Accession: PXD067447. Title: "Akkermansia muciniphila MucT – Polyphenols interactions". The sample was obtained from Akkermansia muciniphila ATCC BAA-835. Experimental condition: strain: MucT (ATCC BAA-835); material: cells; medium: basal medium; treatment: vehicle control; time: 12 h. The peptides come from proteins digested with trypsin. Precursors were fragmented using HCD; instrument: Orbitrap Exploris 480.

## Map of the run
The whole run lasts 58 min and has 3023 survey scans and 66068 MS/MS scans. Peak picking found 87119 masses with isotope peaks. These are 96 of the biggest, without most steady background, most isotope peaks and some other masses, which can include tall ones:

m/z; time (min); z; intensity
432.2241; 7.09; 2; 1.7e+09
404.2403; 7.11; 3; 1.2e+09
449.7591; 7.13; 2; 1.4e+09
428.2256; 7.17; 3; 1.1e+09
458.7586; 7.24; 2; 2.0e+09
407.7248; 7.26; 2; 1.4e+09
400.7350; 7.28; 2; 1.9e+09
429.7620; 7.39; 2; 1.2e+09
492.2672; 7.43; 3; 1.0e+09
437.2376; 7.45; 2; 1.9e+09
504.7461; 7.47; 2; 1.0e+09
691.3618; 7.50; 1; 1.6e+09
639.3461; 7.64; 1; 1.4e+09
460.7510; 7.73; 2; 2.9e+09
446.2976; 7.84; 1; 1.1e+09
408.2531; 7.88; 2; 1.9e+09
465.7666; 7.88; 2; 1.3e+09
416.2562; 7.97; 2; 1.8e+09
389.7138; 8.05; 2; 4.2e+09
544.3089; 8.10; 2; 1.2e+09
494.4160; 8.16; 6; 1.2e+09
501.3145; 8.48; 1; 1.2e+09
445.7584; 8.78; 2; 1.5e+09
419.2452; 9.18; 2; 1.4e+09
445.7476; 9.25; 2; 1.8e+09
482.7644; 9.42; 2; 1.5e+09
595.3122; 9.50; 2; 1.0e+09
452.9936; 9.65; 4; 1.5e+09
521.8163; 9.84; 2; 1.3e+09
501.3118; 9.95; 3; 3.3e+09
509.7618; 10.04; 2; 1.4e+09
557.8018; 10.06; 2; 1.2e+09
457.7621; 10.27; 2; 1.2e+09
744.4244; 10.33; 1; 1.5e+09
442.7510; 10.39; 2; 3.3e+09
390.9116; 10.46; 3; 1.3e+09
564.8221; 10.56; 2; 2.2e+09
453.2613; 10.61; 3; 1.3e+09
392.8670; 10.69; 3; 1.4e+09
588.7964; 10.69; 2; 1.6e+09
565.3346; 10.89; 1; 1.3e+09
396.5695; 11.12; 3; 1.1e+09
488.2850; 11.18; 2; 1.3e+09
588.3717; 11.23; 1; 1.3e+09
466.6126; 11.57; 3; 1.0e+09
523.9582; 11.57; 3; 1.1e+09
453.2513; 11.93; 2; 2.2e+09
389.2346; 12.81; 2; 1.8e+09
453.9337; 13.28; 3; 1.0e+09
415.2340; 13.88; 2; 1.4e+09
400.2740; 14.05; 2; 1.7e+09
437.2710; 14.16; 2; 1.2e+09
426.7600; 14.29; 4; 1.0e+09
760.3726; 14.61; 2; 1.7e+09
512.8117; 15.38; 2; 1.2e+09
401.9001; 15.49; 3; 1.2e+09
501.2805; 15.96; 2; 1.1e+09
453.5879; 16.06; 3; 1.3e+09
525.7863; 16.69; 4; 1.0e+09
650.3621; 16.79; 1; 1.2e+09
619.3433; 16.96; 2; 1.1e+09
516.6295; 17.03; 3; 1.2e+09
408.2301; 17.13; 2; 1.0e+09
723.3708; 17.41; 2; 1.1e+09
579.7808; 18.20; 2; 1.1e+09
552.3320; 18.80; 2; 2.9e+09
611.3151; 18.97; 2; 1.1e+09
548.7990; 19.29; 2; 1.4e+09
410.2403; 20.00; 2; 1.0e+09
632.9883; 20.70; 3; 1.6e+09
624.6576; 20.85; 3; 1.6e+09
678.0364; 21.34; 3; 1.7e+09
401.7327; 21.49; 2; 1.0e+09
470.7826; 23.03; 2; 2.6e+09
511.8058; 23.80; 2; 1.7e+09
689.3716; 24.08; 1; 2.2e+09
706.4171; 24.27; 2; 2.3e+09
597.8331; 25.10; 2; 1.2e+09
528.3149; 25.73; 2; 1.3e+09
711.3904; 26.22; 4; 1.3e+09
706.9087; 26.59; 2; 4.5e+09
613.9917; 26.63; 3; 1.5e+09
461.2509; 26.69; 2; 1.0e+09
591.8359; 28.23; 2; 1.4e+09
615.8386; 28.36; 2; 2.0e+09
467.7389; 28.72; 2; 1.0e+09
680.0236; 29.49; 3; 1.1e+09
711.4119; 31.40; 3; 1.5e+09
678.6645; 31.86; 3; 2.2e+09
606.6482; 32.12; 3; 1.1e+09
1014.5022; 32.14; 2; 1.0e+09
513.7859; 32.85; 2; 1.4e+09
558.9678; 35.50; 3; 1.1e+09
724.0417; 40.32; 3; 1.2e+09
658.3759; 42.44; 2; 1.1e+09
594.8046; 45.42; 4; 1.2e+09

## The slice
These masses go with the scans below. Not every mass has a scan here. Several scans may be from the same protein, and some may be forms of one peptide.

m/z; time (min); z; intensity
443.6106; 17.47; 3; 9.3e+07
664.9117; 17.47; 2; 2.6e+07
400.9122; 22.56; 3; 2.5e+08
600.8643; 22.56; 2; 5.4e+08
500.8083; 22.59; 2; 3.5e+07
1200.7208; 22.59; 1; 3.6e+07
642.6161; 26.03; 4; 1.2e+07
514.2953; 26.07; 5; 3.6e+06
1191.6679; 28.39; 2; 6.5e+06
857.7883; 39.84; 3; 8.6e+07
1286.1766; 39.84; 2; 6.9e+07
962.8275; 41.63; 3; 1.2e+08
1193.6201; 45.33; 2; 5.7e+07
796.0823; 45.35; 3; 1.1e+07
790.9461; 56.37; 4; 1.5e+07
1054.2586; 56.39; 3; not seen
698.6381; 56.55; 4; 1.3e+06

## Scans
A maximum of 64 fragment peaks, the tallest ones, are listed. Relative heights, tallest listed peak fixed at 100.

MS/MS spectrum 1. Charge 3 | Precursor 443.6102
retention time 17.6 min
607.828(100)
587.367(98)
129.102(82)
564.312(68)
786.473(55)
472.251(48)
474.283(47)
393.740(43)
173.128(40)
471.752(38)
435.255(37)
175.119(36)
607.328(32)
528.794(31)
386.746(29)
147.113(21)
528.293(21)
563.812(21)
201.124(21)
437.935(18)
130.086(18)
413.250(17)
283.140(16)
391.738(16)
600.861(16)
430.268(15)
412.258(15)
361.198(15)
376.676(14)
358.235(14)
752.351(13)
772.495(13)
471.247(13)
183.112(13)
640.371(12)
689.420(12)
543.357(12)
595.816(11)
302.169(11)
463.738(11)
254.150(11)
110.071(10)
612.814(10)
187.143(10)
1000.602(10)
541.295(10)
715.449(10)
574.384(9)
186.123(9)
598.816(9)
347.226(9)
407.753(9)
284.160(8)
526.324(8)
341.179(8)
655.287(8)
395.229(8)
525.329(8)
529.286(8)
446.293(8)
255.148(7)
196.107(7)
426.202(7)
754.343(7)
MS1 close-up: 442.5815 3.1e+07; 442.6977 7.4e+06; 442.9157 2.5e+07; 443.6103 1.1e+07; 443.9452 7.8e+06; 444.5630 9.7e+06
Shortlist:
1. KSITLPDKVTVK: 99%
Peak identities:
y1+ +K 147.113
y3+ +TV 347.226
y4+ +V 446.293
y5+ +K 574.384
y6+ +D 689.420
y7+ +P 786.473
y7++ 393.740
y9+ +TL 1000.602
y11++ +SI 600.861
b4+ 430.268
b5+ +L 543.357
y1-H2O+ 129.102
y1-NH3+ 130.086
b4-H2O+ 412.258
b5-H2O+ 525.329
b5-NH3+ 526.324
parent-NH3+++ 437.935
internal SIT-H2O 284.160
internal SIT 302.169
internal PDK 341.179
internal PDKVT 541.295
internal PDKVTV 640.371

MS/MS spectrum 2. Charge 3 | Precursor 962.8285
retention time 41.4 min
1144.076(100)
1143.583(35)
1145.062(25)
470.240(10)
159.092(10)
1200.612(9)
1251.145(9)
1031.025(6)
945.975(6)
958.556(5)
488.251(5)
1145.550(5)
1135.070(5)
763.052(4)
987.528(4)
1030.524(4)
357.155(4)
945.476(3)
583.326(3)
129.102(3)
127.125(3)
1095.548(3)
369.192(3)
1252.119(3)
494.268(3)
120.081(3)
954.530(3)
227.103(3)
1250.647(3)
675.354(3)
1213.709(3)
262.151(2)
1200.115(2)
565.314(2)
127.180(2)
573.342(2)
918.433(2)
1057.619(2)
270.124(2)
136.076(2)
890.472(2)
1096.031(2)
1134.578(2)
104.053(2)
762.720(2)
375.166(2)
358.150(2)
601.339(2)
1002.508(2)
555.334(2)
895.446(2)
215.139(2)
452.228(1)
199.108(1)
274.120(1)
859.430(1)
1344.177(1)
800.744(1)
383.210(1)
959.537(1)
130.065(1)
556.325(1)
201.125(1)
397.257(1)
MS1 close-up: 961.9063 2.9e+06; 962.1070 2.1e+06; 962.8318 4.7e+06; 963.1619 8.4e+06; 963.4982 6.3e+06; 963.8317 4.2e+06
Shortlist:
1. LSWTLPEGITATVEGNQLSVDRAGESR: 90%
Peak identities:
y2+ +SR 262.151
y6+ 675.354
y16++ 859.430
y18++ +TA 945.476
y20++ +GI 1030.524
y22++ +PE 1143.583
y23++ +L 1200.115
y24++ +T 1250.647
b2+ +LS 201.125
b4+ +WT 488.251
b5+ +L 601.339
y11-NH3+ 1200.612
y22-H2O++ 1134.578
y22-NH3++ 1135.070
b3-H2O+ 369.192
b4-H2O+ 470.240
b5-H2O+ 583.326
a5+ 573.342
internal SWT-H2O 357.155
internal SWT 375.166
imm(W) 159.092
y18++ M+1 945.975
y20++ M+1 1031.025

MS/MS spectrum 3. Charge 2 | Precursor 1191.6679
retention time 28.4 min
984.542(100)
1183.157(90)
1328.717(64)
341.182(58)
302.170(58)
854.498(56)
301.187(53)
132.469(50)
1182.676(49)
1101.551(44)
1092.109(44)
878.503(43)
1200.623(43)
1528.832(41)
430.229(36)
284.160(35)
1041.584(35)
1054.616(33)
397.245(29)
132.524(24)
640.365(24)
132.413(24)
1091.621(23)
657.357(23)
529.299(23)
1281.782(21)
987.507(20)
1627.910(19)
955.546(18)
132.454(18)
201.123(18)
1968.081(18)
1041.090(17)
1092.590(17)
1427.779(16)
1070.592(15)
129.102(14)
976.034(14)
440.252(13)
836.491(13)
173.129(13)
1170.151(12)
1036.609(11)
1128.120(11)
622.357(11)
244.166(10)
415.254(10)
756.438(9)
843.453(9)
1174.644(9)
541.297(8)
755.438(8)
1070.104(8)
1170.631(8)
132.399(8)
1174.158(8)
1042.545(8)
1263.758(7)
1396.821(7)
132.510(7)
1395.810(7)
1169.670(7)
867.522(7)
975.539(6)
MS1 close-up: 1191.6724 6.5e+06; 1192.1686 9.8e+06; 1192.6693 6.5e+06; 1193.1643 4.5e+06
Shortlist:
1. SITLPDKVTVKVNGSSVQVEGPK: 99%
Peak identities:
y2+ +PK 244.166
y3+ +G 301.187
y4+ +E 430.229
y5+ +V 529.299
y6+ +Q 657.357
y8+ +SV 843.453
y10+ +GS 987.507
y11+ +N 1101.551
y12+ +V 1200.623
y13+ +K 1328.717
y14+ +V 1427.779
y15+ +T 1528.832
y16+ +V 1627.910
y17++ +K 878.503
y19+ +PD 1968.081
y19++ 984.542
y20++ +L 1041.090
y21++ +T 1091.621
b2+ +SI 201.123
b3+ +T 302.170
b4+ +L 415.254
b7+ +PDK 755.438
b8+ +V 854.498
b9+ +T 955.546
b10+ +V 1054.616
b12+ +KV 1281.782
b13+ +N 1395.810
b20++ 1041.584
y1-H2O+ 129.102
y19-H2O++ 975.539
y19-NH3++ 976.034
b3-H2O+ 284.160
b4-H2O+ 397.245
b8-H2O+ 836.491
b10-H2O+ 1036.609
b12-H2O+ 1263.758
a2+ 173.129
parent-H2O++ 1182.676
parent-NH3++ 1183.157
internal PDK 341.182
internal PDKV 440.252
internal PDKVT 541.297
internal PDKVTV 640.365
b13+ M+1 1396.821

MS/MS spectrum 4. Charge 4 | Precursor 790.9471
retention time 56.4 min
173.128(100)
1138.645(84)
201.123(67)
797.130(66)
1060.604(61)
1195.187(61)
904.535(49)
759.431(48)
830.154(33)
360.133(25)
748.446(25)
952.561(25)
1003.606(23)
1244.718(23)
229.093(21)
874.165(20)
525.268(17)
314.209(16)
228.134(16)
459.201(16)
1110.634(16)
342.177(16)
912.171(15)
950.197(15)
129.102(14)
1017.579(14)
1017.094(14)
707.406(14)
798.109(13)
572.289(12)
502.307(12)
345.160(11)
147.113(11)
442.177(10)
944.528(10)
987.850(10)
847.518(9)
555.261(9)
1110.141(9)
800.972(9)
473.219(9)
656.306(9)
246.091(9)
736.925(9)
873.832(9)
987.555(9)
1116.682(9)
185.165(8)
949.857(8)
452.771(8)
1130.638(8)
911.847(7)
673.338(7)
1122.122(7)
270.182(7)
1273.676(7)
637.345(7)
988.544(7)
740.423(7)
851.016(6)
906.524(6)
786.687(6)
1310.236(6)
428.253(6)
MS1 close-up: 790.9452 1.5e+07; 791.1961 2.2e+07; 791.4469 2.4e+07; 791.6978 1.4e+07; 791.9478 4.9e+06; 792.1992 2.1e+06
Shortlist:
1. SLLNNMVIGVSEGFVKNLEIVGVGFRAAVK: 99%
Peak identities:
y1+ +K 147.113
y7+ 748.446
y8+ +V 847.518
y9+ +G 904.535
y9++ 452.771
y10+ +V 1003.606
y10++ 502.307
y11+ +I 1116.682
y14++ +NLE 736.925
y15++ +K 800.972
y18++ +GFV 952.561
y19++ +E 1017.094
y20++ +S 1060.604
y20+++ 707.406
y21++ +V 1110.141
y21+++ 740.423
y22++ +G 1138.645
y22+++ 759.431
y23++ +I 1195.187
y23+++ 797.130
y24++ +V 1244.718
y24+++ 830.154
y25++ +M 1310.236
y25+++ 873.832
y26+++ +N 911.847
y27+++ +N 949.857
y28+++ +L 987.555
b2+ +SL 201.123
b3+ +L 314.209
b4+ +N 428.253
b6+ +NM 673.338
y1-H2O+ 129.102
b5-NH3+ 525.268
b6-NH3+ 656.306
a2+ 173.128
parent-NH3++++ 786.687
internal LN 228.134
internal NN 229.093
internal NM 246.091
internal VIG 270.182
internal LNN 342.177
internal NMV 345.160
internal NNM 360.133
internal NNMV 459.201
internal LNNM 473.219
y25+++ M+1 874.165
y27+++ M+1 950.197
y21++ M+1 1110.634

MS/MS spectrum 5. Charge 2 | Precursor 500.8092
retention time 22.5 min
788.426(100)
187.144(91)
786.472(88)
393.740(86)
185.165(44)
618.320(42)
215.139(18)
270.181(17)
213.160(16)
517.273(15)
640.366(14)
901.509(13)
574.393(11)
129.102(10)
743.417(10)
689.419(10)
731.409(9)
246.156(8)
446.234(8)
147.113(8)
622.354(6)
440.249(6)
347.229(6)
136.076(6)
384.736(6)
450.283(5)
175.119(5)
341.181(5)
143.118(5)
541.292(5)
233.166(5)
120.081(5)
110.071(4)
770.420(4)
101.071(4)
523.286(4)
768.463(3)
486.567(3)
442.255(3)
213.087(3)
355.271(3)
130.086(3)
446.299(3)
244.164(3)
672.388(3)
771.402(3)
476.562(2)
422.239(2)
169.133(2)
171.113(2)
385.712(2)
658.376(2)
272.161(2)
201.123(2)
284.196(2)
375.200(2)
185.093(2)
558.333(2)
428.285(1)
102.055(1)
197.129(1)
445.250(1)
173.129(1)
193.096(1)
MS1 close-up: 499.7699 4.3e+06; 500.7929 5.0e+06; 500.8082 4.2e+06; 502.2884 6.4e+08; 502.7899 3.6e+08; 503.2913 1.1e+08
Compared with scan 1, the neutral mass is about 328.20 Da lighter. Recurring here: that scan's y1+, y3+, y4+, y5+, y6+, y7+ and y7++.
Shortlist:
1. TLPDKVTVK: 99%
Peak identities:
y1+ +K 147.113
y3+ +TV 347.229
y4+ +V 446.299
y5+ +K 574.393
y6+ +D 689.419
y7+ +P 786.472
y7++ 393.740
y8++ +L 450.283
b2+ +TL 215.139
y1-H2O+ 129.102
y1-NH3+ 130.086
y4-H2O+ 428.285
y6-NH3+ 672.388
y7-H2O+ 768.463
y7-H2O++ 384.736
b2-H2O+ 197.129
a2+ 187.144
a3+ 284.196
internal VT-CO 173.129
internal PD-CO 185.093
internal VT 201.123
internal PD 213.087
internal PDK 341.181
internal PDKV 440.249
internal PDKVTV 640.366

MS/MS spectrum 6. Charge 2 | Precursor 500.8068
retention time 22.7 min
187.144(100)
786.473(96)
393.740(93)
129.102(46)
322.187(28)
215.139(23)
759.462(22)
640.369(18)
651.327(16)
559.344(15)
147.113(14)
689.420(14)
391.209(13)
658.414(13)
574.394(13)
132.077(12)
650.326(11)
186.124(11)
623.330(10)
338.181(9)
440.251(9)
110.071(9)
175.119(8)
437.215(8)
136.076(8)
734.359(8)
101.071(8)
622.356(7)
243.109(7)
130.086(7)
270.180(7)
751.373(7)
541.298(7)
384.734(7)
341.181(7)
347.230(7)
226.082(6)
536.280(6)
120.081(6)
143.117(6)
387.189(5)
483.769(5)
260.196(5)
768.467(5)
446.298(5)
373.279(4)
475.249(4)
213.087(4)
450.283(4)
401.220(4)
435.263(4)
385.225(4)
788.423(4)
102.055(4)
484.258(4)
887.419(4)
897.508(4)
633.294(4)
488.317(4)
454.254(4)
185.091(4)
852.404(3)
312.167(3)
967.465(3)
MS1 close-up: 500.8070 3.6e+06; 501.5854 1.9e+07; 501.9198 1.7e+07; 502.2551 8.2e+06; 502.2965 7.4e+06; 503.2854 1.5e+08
The same precursor as scan 5 and at about the same time. Shared peaks include scan 5's y1+, y3+, y4+, y5+, y6+, y7+, y7++ and y8++.
Shortlist:
1. TLPDKVTVK: 99%
Peak identities:
y1+ +K 147.113
y3+ +TV 347.230
y4+ +V 446.298
y5+ +K 574.394
y6+ +D 689.420
y7+ +P 786.473
y7++ 393.740
y8++ +L 450.283
b2+ +TL 215.139
y1-H2O+ 129.102
y1-NH3+ 130.086
y7-H2O+ 768.467
y7-H2O++ 384.734
y7-NH3++ 385.225
a2+ 187.144
internal PD-CO 185.091
internal PD 213.087
internal PDK 341.181
internal PDKV 440.251
internal PDKVT 541.298
internal PDKVTV 640.369

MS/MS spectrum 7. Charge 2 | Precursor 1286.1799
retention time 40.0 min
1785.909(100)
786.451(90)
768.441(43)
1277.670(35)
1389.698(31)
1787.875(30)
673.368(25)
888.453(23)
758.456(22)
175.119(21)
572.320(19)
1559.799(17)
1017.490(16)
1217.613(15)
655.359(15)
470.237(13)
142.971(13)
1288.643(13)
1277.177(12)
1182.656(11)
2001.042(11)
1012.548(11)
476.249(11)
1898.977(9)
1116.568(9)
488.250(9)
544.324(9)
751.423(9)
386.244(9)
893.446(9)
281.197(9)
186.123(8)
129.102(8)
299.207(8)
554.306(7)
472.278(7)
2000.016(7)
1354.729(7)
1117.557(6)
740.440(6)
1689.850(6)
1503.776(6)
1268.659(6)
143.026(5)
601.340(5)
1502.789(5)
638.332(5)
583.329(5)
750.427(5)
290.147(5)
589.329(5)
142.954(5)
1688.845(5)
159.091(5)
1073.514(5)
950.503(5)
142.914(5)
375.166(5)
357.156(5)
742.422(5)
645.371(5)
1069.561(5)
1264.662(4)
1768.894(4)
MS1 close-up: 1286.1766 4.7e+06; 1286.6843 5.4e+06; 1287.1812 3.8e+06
Shortlist:
1. GKLSWTLPEGITATVEGNQLSVDR: 99%
Peak identities:
y1+ +R 175.119
y2+ +D 290.147
y4+ +SV 476.249
y5+ +L 589.329
y8+ +GNQ 888.453
y9+ +E 1017.490
y10+ +V 1116.568
y11+ +T 1217.613
y12+ +A 1288.643
y13+ +T 1389.698
y14+ +I 1502.789
y15+ +G 1559.799
y16+ +E 1688.845
y17+ +P 1785.909
y17++ 893.446
y18+ +L 1898.977
y19+ +T 2000.016
b2+ +GK 186.123
b3+ +L 299.207
b4+ +S 386.244
b5+ +W 572.320
b6+ +T 673.368
b7+ +L 786.451
b9+ +PE 1012.548
b10+ +G 1069.561
b11+ +I 1182.656
b13+ +TA 1354.729
y17-NH3+ 1768.894
b3-H2O+ 281.197
b5-H2O+ 554.306
b6-H2O+ 655.359
b7-H2O+ 768.441
a5+ 544.324
a6+ 645.371
a7+ 758.456
parent-H2O++ 1277.177
parent-NH3++ 1277.670
internal SWT-H2O 357.156
internal SWT 375.166
internal LSWT 488.250
imm(W) 159.091
y16+ M+1 1689.850

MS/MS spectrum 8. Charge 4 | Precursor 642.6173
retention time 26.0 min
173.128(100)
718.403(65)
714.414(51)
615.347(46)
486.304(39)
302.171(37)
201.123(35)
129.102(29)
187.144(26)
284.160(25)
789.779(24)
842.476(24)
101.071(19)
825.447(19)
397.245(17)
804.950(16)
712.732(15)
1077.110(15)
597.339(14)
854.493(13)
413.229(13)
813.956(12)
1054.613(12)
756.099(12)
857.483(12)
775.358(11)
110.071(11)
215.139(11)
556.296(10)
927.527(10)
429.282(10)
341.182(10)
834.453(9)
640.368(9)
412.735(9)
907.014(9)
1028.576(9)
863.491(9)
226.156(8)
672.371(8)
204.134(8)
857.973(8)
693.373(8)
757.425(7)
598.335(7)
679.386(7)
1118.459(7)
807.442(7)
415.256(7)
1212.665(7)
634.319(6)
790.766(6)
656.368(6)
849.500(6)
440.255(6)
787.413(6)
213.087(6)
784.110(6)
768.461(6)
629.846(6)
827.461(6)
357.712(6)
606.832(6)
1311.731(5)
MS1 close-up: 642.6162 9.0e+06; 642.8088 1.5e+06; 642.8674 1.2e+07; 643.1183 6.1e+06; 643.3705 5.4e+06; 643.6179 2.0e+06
Against scan 3, the neutral mass is about 185.12 Da heavier. The peaks in common include scan 3's b2+, b3+, b4+, b8+ and b10+. Shifted by that mass: scan 3's y2+ to 429.282 (y4+ here), y3+ to 486.304 (y5+ here), y4+ to 615.347 (y6+ here), y5+ to 714.414 (y7+ here), y6+ to 842.476 (y8+ here).
Shortlist:
1. SITLPDKVTVKVNGSSVQVEGPKGK: 99%
Peak identities:
y2+ +GK 204.134
y4+ +PK 429.282
y5+ +G 486.304
y6+ +E 615.347
y7+ +V 714.414
y7++ 357.712
y8+ +Q 842.476
y10+ +SV 1028.576
y14++ 693.373
y15++ +K 757.425
y17++ +TV 857.483
y18++ +V 907.014
y21++ +PDK 1077.110
y21+++ 718.403
y22+++ +L 756.099
y23+++ +T 789.779
b2+ +SI 201.123
b3+ +T 302.171
b4+ +L 415.256
b8+ 854.493
b10+ +TV 1054.613
b16++ 813.956
b17++ +V 863.491
b18++ +Q 927.527
y1-H2O+ 129.102
y6-H2O+ 597.339
y8-NH3+ 825.447
y8-H2O++ 412.735
y8-NH3++ 413.229
b3-H2O+ 284.160
b4-H2O+ 397.245
b16-H2O++ 804.950
a2+ 173.128
internal IT-CO 187.144
internal PD 213.087
internal IT 215.139
internal PK 226.156
internal PDK 341.182
internal PDKVTV 640.368
imm(Q) 101.071

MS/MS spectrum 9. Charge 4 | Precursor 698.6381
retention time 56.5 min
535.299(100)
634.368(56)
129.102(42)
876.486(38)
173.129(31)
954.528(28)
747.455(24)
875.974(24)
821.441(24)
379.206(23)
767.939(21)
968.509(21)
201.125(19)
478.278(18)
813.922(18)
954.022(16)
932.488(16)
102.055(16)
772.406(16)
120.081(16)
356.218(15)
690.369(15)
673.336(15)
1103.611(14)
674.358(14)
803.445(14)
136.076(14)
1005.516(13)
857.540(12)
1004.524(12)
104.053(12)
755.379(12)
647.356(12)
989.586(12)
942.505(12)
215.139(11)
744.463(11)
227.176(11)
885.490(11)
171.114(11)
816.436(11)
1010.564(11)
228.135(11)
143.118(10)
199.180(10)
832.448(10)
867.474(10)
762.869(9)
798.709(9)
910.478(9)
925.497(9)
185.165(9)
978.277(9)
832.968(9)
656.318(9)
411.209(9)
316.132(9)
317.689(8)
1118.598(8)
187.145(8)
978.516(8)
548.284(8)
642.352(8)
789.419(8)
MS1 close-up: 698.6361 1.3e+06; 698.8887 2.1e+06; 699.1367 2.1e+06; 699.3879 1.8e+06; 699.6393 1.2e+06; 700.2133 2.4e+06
Against scan 4, this peptide measures about 369.24 Da lighter. Shared peaks include scan 4's b2+ and b6+. Moved by the same mass, divided by the ion's charge: that scan's y7+ to 379.206 (y3+ here), y8+ to 478.278 (y4+ here), y9+ to 535.299 (y5+ here), y10+ to 634.368 (y6+ here), y10++ to 317.689 (y6++ here).
Shortlist:
1. SLLNNMVIGVSEGFVKNLEIVGVGFR: 99%
Peak identities:
y3+ +GFR 379.206
y4+ +V 478.278
y5+ +G 535.299
y6+ +V 634.368
y6++ 317.689
y7+ +I 747.455
y8+ +E 876.486
y9+ +L 989.586
y10+ +N 1103.611
y14++ 767.939
y15++ +E 832.448
y16++ +S 875.974
y17++ +V 925.497
y18++ +G 954.022
y19++ +I 1010.564
b2+ +SL 201.125
b6+ 673.336
b7+ +V 772.406
b8+ +I 885.490
b9+ +G 942.505
b6-NH3+ 656.318
b7-NH3+ 755.379
b8-H2O+ 867.474
a2+ 173.129
internal IG-CO 143.118
internal IG 171.114
internal LN 228.135
imm(E) 102.055
imm(M) 104.053
imm(F) 120.081
y18++ M+1 954.528
Likely also present: LLEIPPAMNALEGVVMELR/3 at m/z 699.05, with b2+ 227.176, b3+ 356.218, y4+ 548.284, y5+ 647.356, y7+ 803.445, y8+ 932.488

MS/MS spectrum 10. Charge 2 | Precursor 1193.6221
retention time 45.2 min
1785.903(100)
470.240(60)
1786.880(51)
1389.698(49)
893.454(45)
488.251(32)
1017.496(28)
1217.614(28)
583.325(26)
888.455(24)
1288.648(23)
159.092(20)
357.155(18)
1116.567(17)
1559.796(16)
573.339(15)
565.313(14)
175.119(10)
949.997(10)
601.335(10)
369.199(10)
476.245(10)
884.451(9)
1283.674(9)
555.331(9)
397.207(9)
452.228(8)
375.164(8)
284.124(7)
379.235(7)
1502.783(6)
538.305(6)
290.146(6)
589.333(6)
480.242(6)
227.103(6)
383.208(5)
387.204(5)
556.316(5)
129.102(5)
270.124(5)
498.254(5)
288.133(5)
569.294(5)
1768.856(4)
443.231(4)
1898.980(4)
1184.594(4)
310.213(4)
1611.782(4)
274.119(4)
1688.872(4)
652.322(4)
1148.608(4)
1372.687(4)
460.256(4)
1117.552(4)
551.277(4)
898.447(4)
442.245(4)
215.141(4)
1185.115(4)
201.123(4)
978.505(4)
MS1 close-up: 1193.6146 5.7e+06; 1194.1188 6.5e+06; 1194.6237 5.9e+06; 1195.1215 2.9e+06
Compared with scan 7, the neutral mass is about 185.12 Da lighter. The peaks in common include that scan's y11+, y12+, y13+, y14+, y15+, y17+, y17++ and y18+. Moved by the same mass: that scan's b4+ to 201.123 (b2+ here), b5+ to 387.204 (b3+ here), b6+ to 488.251 (b4+ here), b7+ to 601.335 (b5+ here), b10+ to 884.451 (b8+ here).
Shortlist:
1. LSWTLPEGITATVEGNQLSVDR: 99%
Peak identities:
y1+ +R 175.119
y2+ +D 290.146
y4+ +SV 476.245
y5+ +L 589.333
y8+ +GNQ 888.455
y9+ +E 1017.496
y10+ +V 1116.567
y11+ +T 1217.614
y12+ +A 1288.648
y13+ +T 1389.698
y14+ +I 1502.783
y15+ +G 1559.796
y17+ +PE 1785.903
y17++ 893.454
y18+ +L 1898.980
y18++ 949.997
b2+ +LS 201.123
b3+ +W 387.204
b4+ +T 488.251
b5+ +L 601.335
b8+ +PEG 884.451
b4-H2O+ 470.240
b5-H2O+ 583.325
a4+ 460.256
a5+ 573.339
internal TL 215.141
internal PE 227.103
internal WT-H2O 270.124
internal SW 274.119
internal PEG 284.124
internal WT 288.133
internal SWT-H2O 357.155
internal SWT 375.164
internal LPEG 397.207
internal PEGIT 498.254
internal PEGITA 569.294
imm(W) 159.092

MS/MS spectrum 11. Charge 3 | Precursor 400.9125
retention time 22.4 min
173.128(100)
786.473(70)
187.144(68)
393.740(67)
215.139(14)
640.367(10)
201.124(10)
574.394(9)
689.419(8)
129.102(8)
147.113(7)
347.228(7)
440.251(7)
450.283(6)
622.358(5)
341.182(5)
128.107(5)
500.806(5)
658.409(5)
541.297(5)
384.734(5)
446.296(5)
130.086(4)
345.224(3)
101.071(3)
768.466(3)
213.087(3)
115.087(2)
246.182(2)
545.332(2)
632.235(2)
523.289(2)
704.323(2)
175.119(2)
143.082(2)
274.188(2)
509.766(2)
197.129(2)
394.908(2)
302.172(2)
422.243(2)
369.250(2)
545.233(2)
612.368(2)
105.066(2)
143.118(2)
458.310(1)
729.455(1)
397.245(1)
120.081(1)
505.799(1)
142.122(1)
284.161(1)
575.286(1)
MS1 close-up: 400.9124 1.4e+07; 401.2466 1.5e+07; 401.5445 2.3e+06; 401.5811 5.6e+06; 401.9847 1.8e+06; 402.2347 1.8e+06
Compared with scan 1, the neutral mass is about 128.09 Da lighter. Shared peaks include scan 1's y1+, y3+, y4+, y5+, y6+, y7+ and y7++. Moved by the same mass: scan 1's b4+ to 302.172 (b3+ here).
Shortlist:
1. SITLPDKVTVK: 99%
Peak identities:
y1+ +K 147.113
y2+ +V 246.182
y3+ +T 347.228
y4+ +V 446.296
y5+ +K 574.394
y6+ +D 689.419
y7+ +P 786.473
y7++ 393.740
y8++ +L 450.283
y9++ +T 500.806
b2+ +SI 201.124
b3+ +T 302.172
y1-H2O+ 129.102
y1-NH3+ 130.086
y4-NH3++ 215.139
y7-H2O+ 768.466
y7-H2O++ 384.734
b3-H2O+ 284.161
b4-H2O+ 397.245
a2+ 173.128
parent-H2O+++ 394.908
internal PD 213.087
internal PDK 341.182
internal PDKV 440.251
internal PDKVT 541.297
internal PDKVTV 640.367

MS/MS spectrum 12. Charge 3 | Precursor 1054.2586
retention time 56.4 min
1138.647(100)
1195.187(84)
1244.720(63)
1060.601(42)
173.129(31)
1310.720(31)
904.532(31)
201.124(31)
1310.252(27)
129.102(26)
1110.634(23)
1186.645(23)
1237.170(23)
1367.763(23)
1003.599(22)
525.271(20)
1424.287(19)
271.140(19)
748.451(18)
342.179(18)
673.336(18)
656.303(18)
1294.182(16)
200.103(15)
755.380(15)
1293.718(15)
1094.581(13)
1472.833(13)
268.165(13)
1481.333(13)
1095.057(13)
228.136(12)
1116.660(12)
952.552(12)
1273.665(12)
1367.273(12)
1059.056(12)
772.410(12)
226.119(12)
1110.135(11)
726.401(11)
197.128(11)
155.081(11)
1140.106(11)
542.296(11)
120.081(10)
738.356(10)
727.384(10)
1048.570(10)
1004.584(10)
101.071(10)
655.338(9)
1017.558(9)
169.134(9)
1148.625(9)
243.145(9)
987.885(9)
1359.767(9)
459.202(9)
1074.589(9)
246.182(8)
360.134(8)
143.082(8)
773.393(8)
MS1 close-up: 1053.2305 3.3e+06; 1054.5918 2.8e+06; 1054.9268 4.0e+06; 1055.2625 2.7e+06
The same neutral mass as scan 4, in a different charge state and at about the same time. The peaks in common include that scan's y10+, y18++, y20++, y21++, y22++, y23++, y24++ and y25++.
Shortlist:
1. SLLNNMVIGVSEGFVKNLEIVGVGFRAAVK: 99%
Peak identities:
y2+ +VK 246.182
y7+ 748.451
y9+ +GV 904.532
y10+ +V 1003.599
y18++ 952.552
y20++ +SE 1060.601
y21++ +V 1110.135
y22++ +G 1138.647
y23++ +I 1195.187
y24++ +V 1244.720
y25++ +M 1310.252
y26++ +N 1367.273
y27++ +N 1424.287
b2+ +SL 201.124
b5+ +LNN 542.296
b6+ +M 673.336
b7+ +V 772.410
y1-H2O+ 129.102
b5-NH3+ 525.271
b6-NH3+ 656.303
b7-NH3+ 755.380
b22-H2O++ 1148.625
a2+ 173.129
internal AA 143.082
internal LN 228.136
internal KN 243.145
internal LNN 342.179
internal NNM 360.134
internal NNMV 459.202
imm(F) 120.081
y21++ M+1 1110.634
y26++ M+1 1367.763

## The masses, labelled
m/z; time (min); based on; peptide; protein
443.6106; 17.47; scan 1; KSITLPDKVTVK; rplF
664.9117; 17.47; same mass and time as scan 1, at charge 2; KSITLPDKVTVK; rplF
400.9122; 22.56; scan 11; SITLPDKVTVK; rplF
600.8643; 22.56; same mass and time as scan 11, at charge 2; SITLPDKVTVK; rplF
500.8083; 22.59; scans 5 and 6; TLPDKVTVK; rplF
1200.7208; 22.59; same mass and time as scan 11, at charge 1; SITLPDKVTVK; rplF
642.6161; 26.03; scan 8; SITLPDKVTVKVNGSSVQVEGPKGK; rplF
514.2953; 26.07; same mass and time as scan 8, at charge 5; SITLPDKVTVKVNGSSVQVEGPKGK; rplF
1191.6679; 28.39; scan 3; SITLPDKVTVKVNGSSVQVEGPK; rplF
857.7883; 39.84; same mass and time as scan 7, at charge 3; GKLSWTLPEGITATVEGNQLSVDR; rplF
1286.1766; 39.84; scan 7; GKLSWTLPEGITATVEGNQLSVDR; rplF
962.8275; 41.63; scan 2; LSWTLPEGITATVEGNQLSVDRAGESR; rplF
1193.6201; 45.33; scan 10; LSWTLPEGITATVEGNQLSVDR; rplF
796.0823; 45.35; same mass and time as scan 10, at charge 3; LSWTLPEGITATVEGNQLSVDR; rplF
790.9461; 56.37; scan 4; SLLNNMVIGVSEGFVKNLEIVGVGFRAAVK; rplF
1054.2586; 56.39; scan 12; SLLNNMVIGVSEGFVKNLEIVGVGFRAAVK; rplF
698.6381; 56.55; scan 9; SLLNNMVIGVSEGFVKNLEIVGVGFR; rplF

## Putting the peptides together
- Scans 1, 2, 3, 4, 5, 6, 7, 8, 9, 10, 11 and 12: 10 peptides of Large ribosomal subunit protein uL6 (rplF, B2UQM5). These scans cover residues 7-59 and 70-99 of its 179 residues.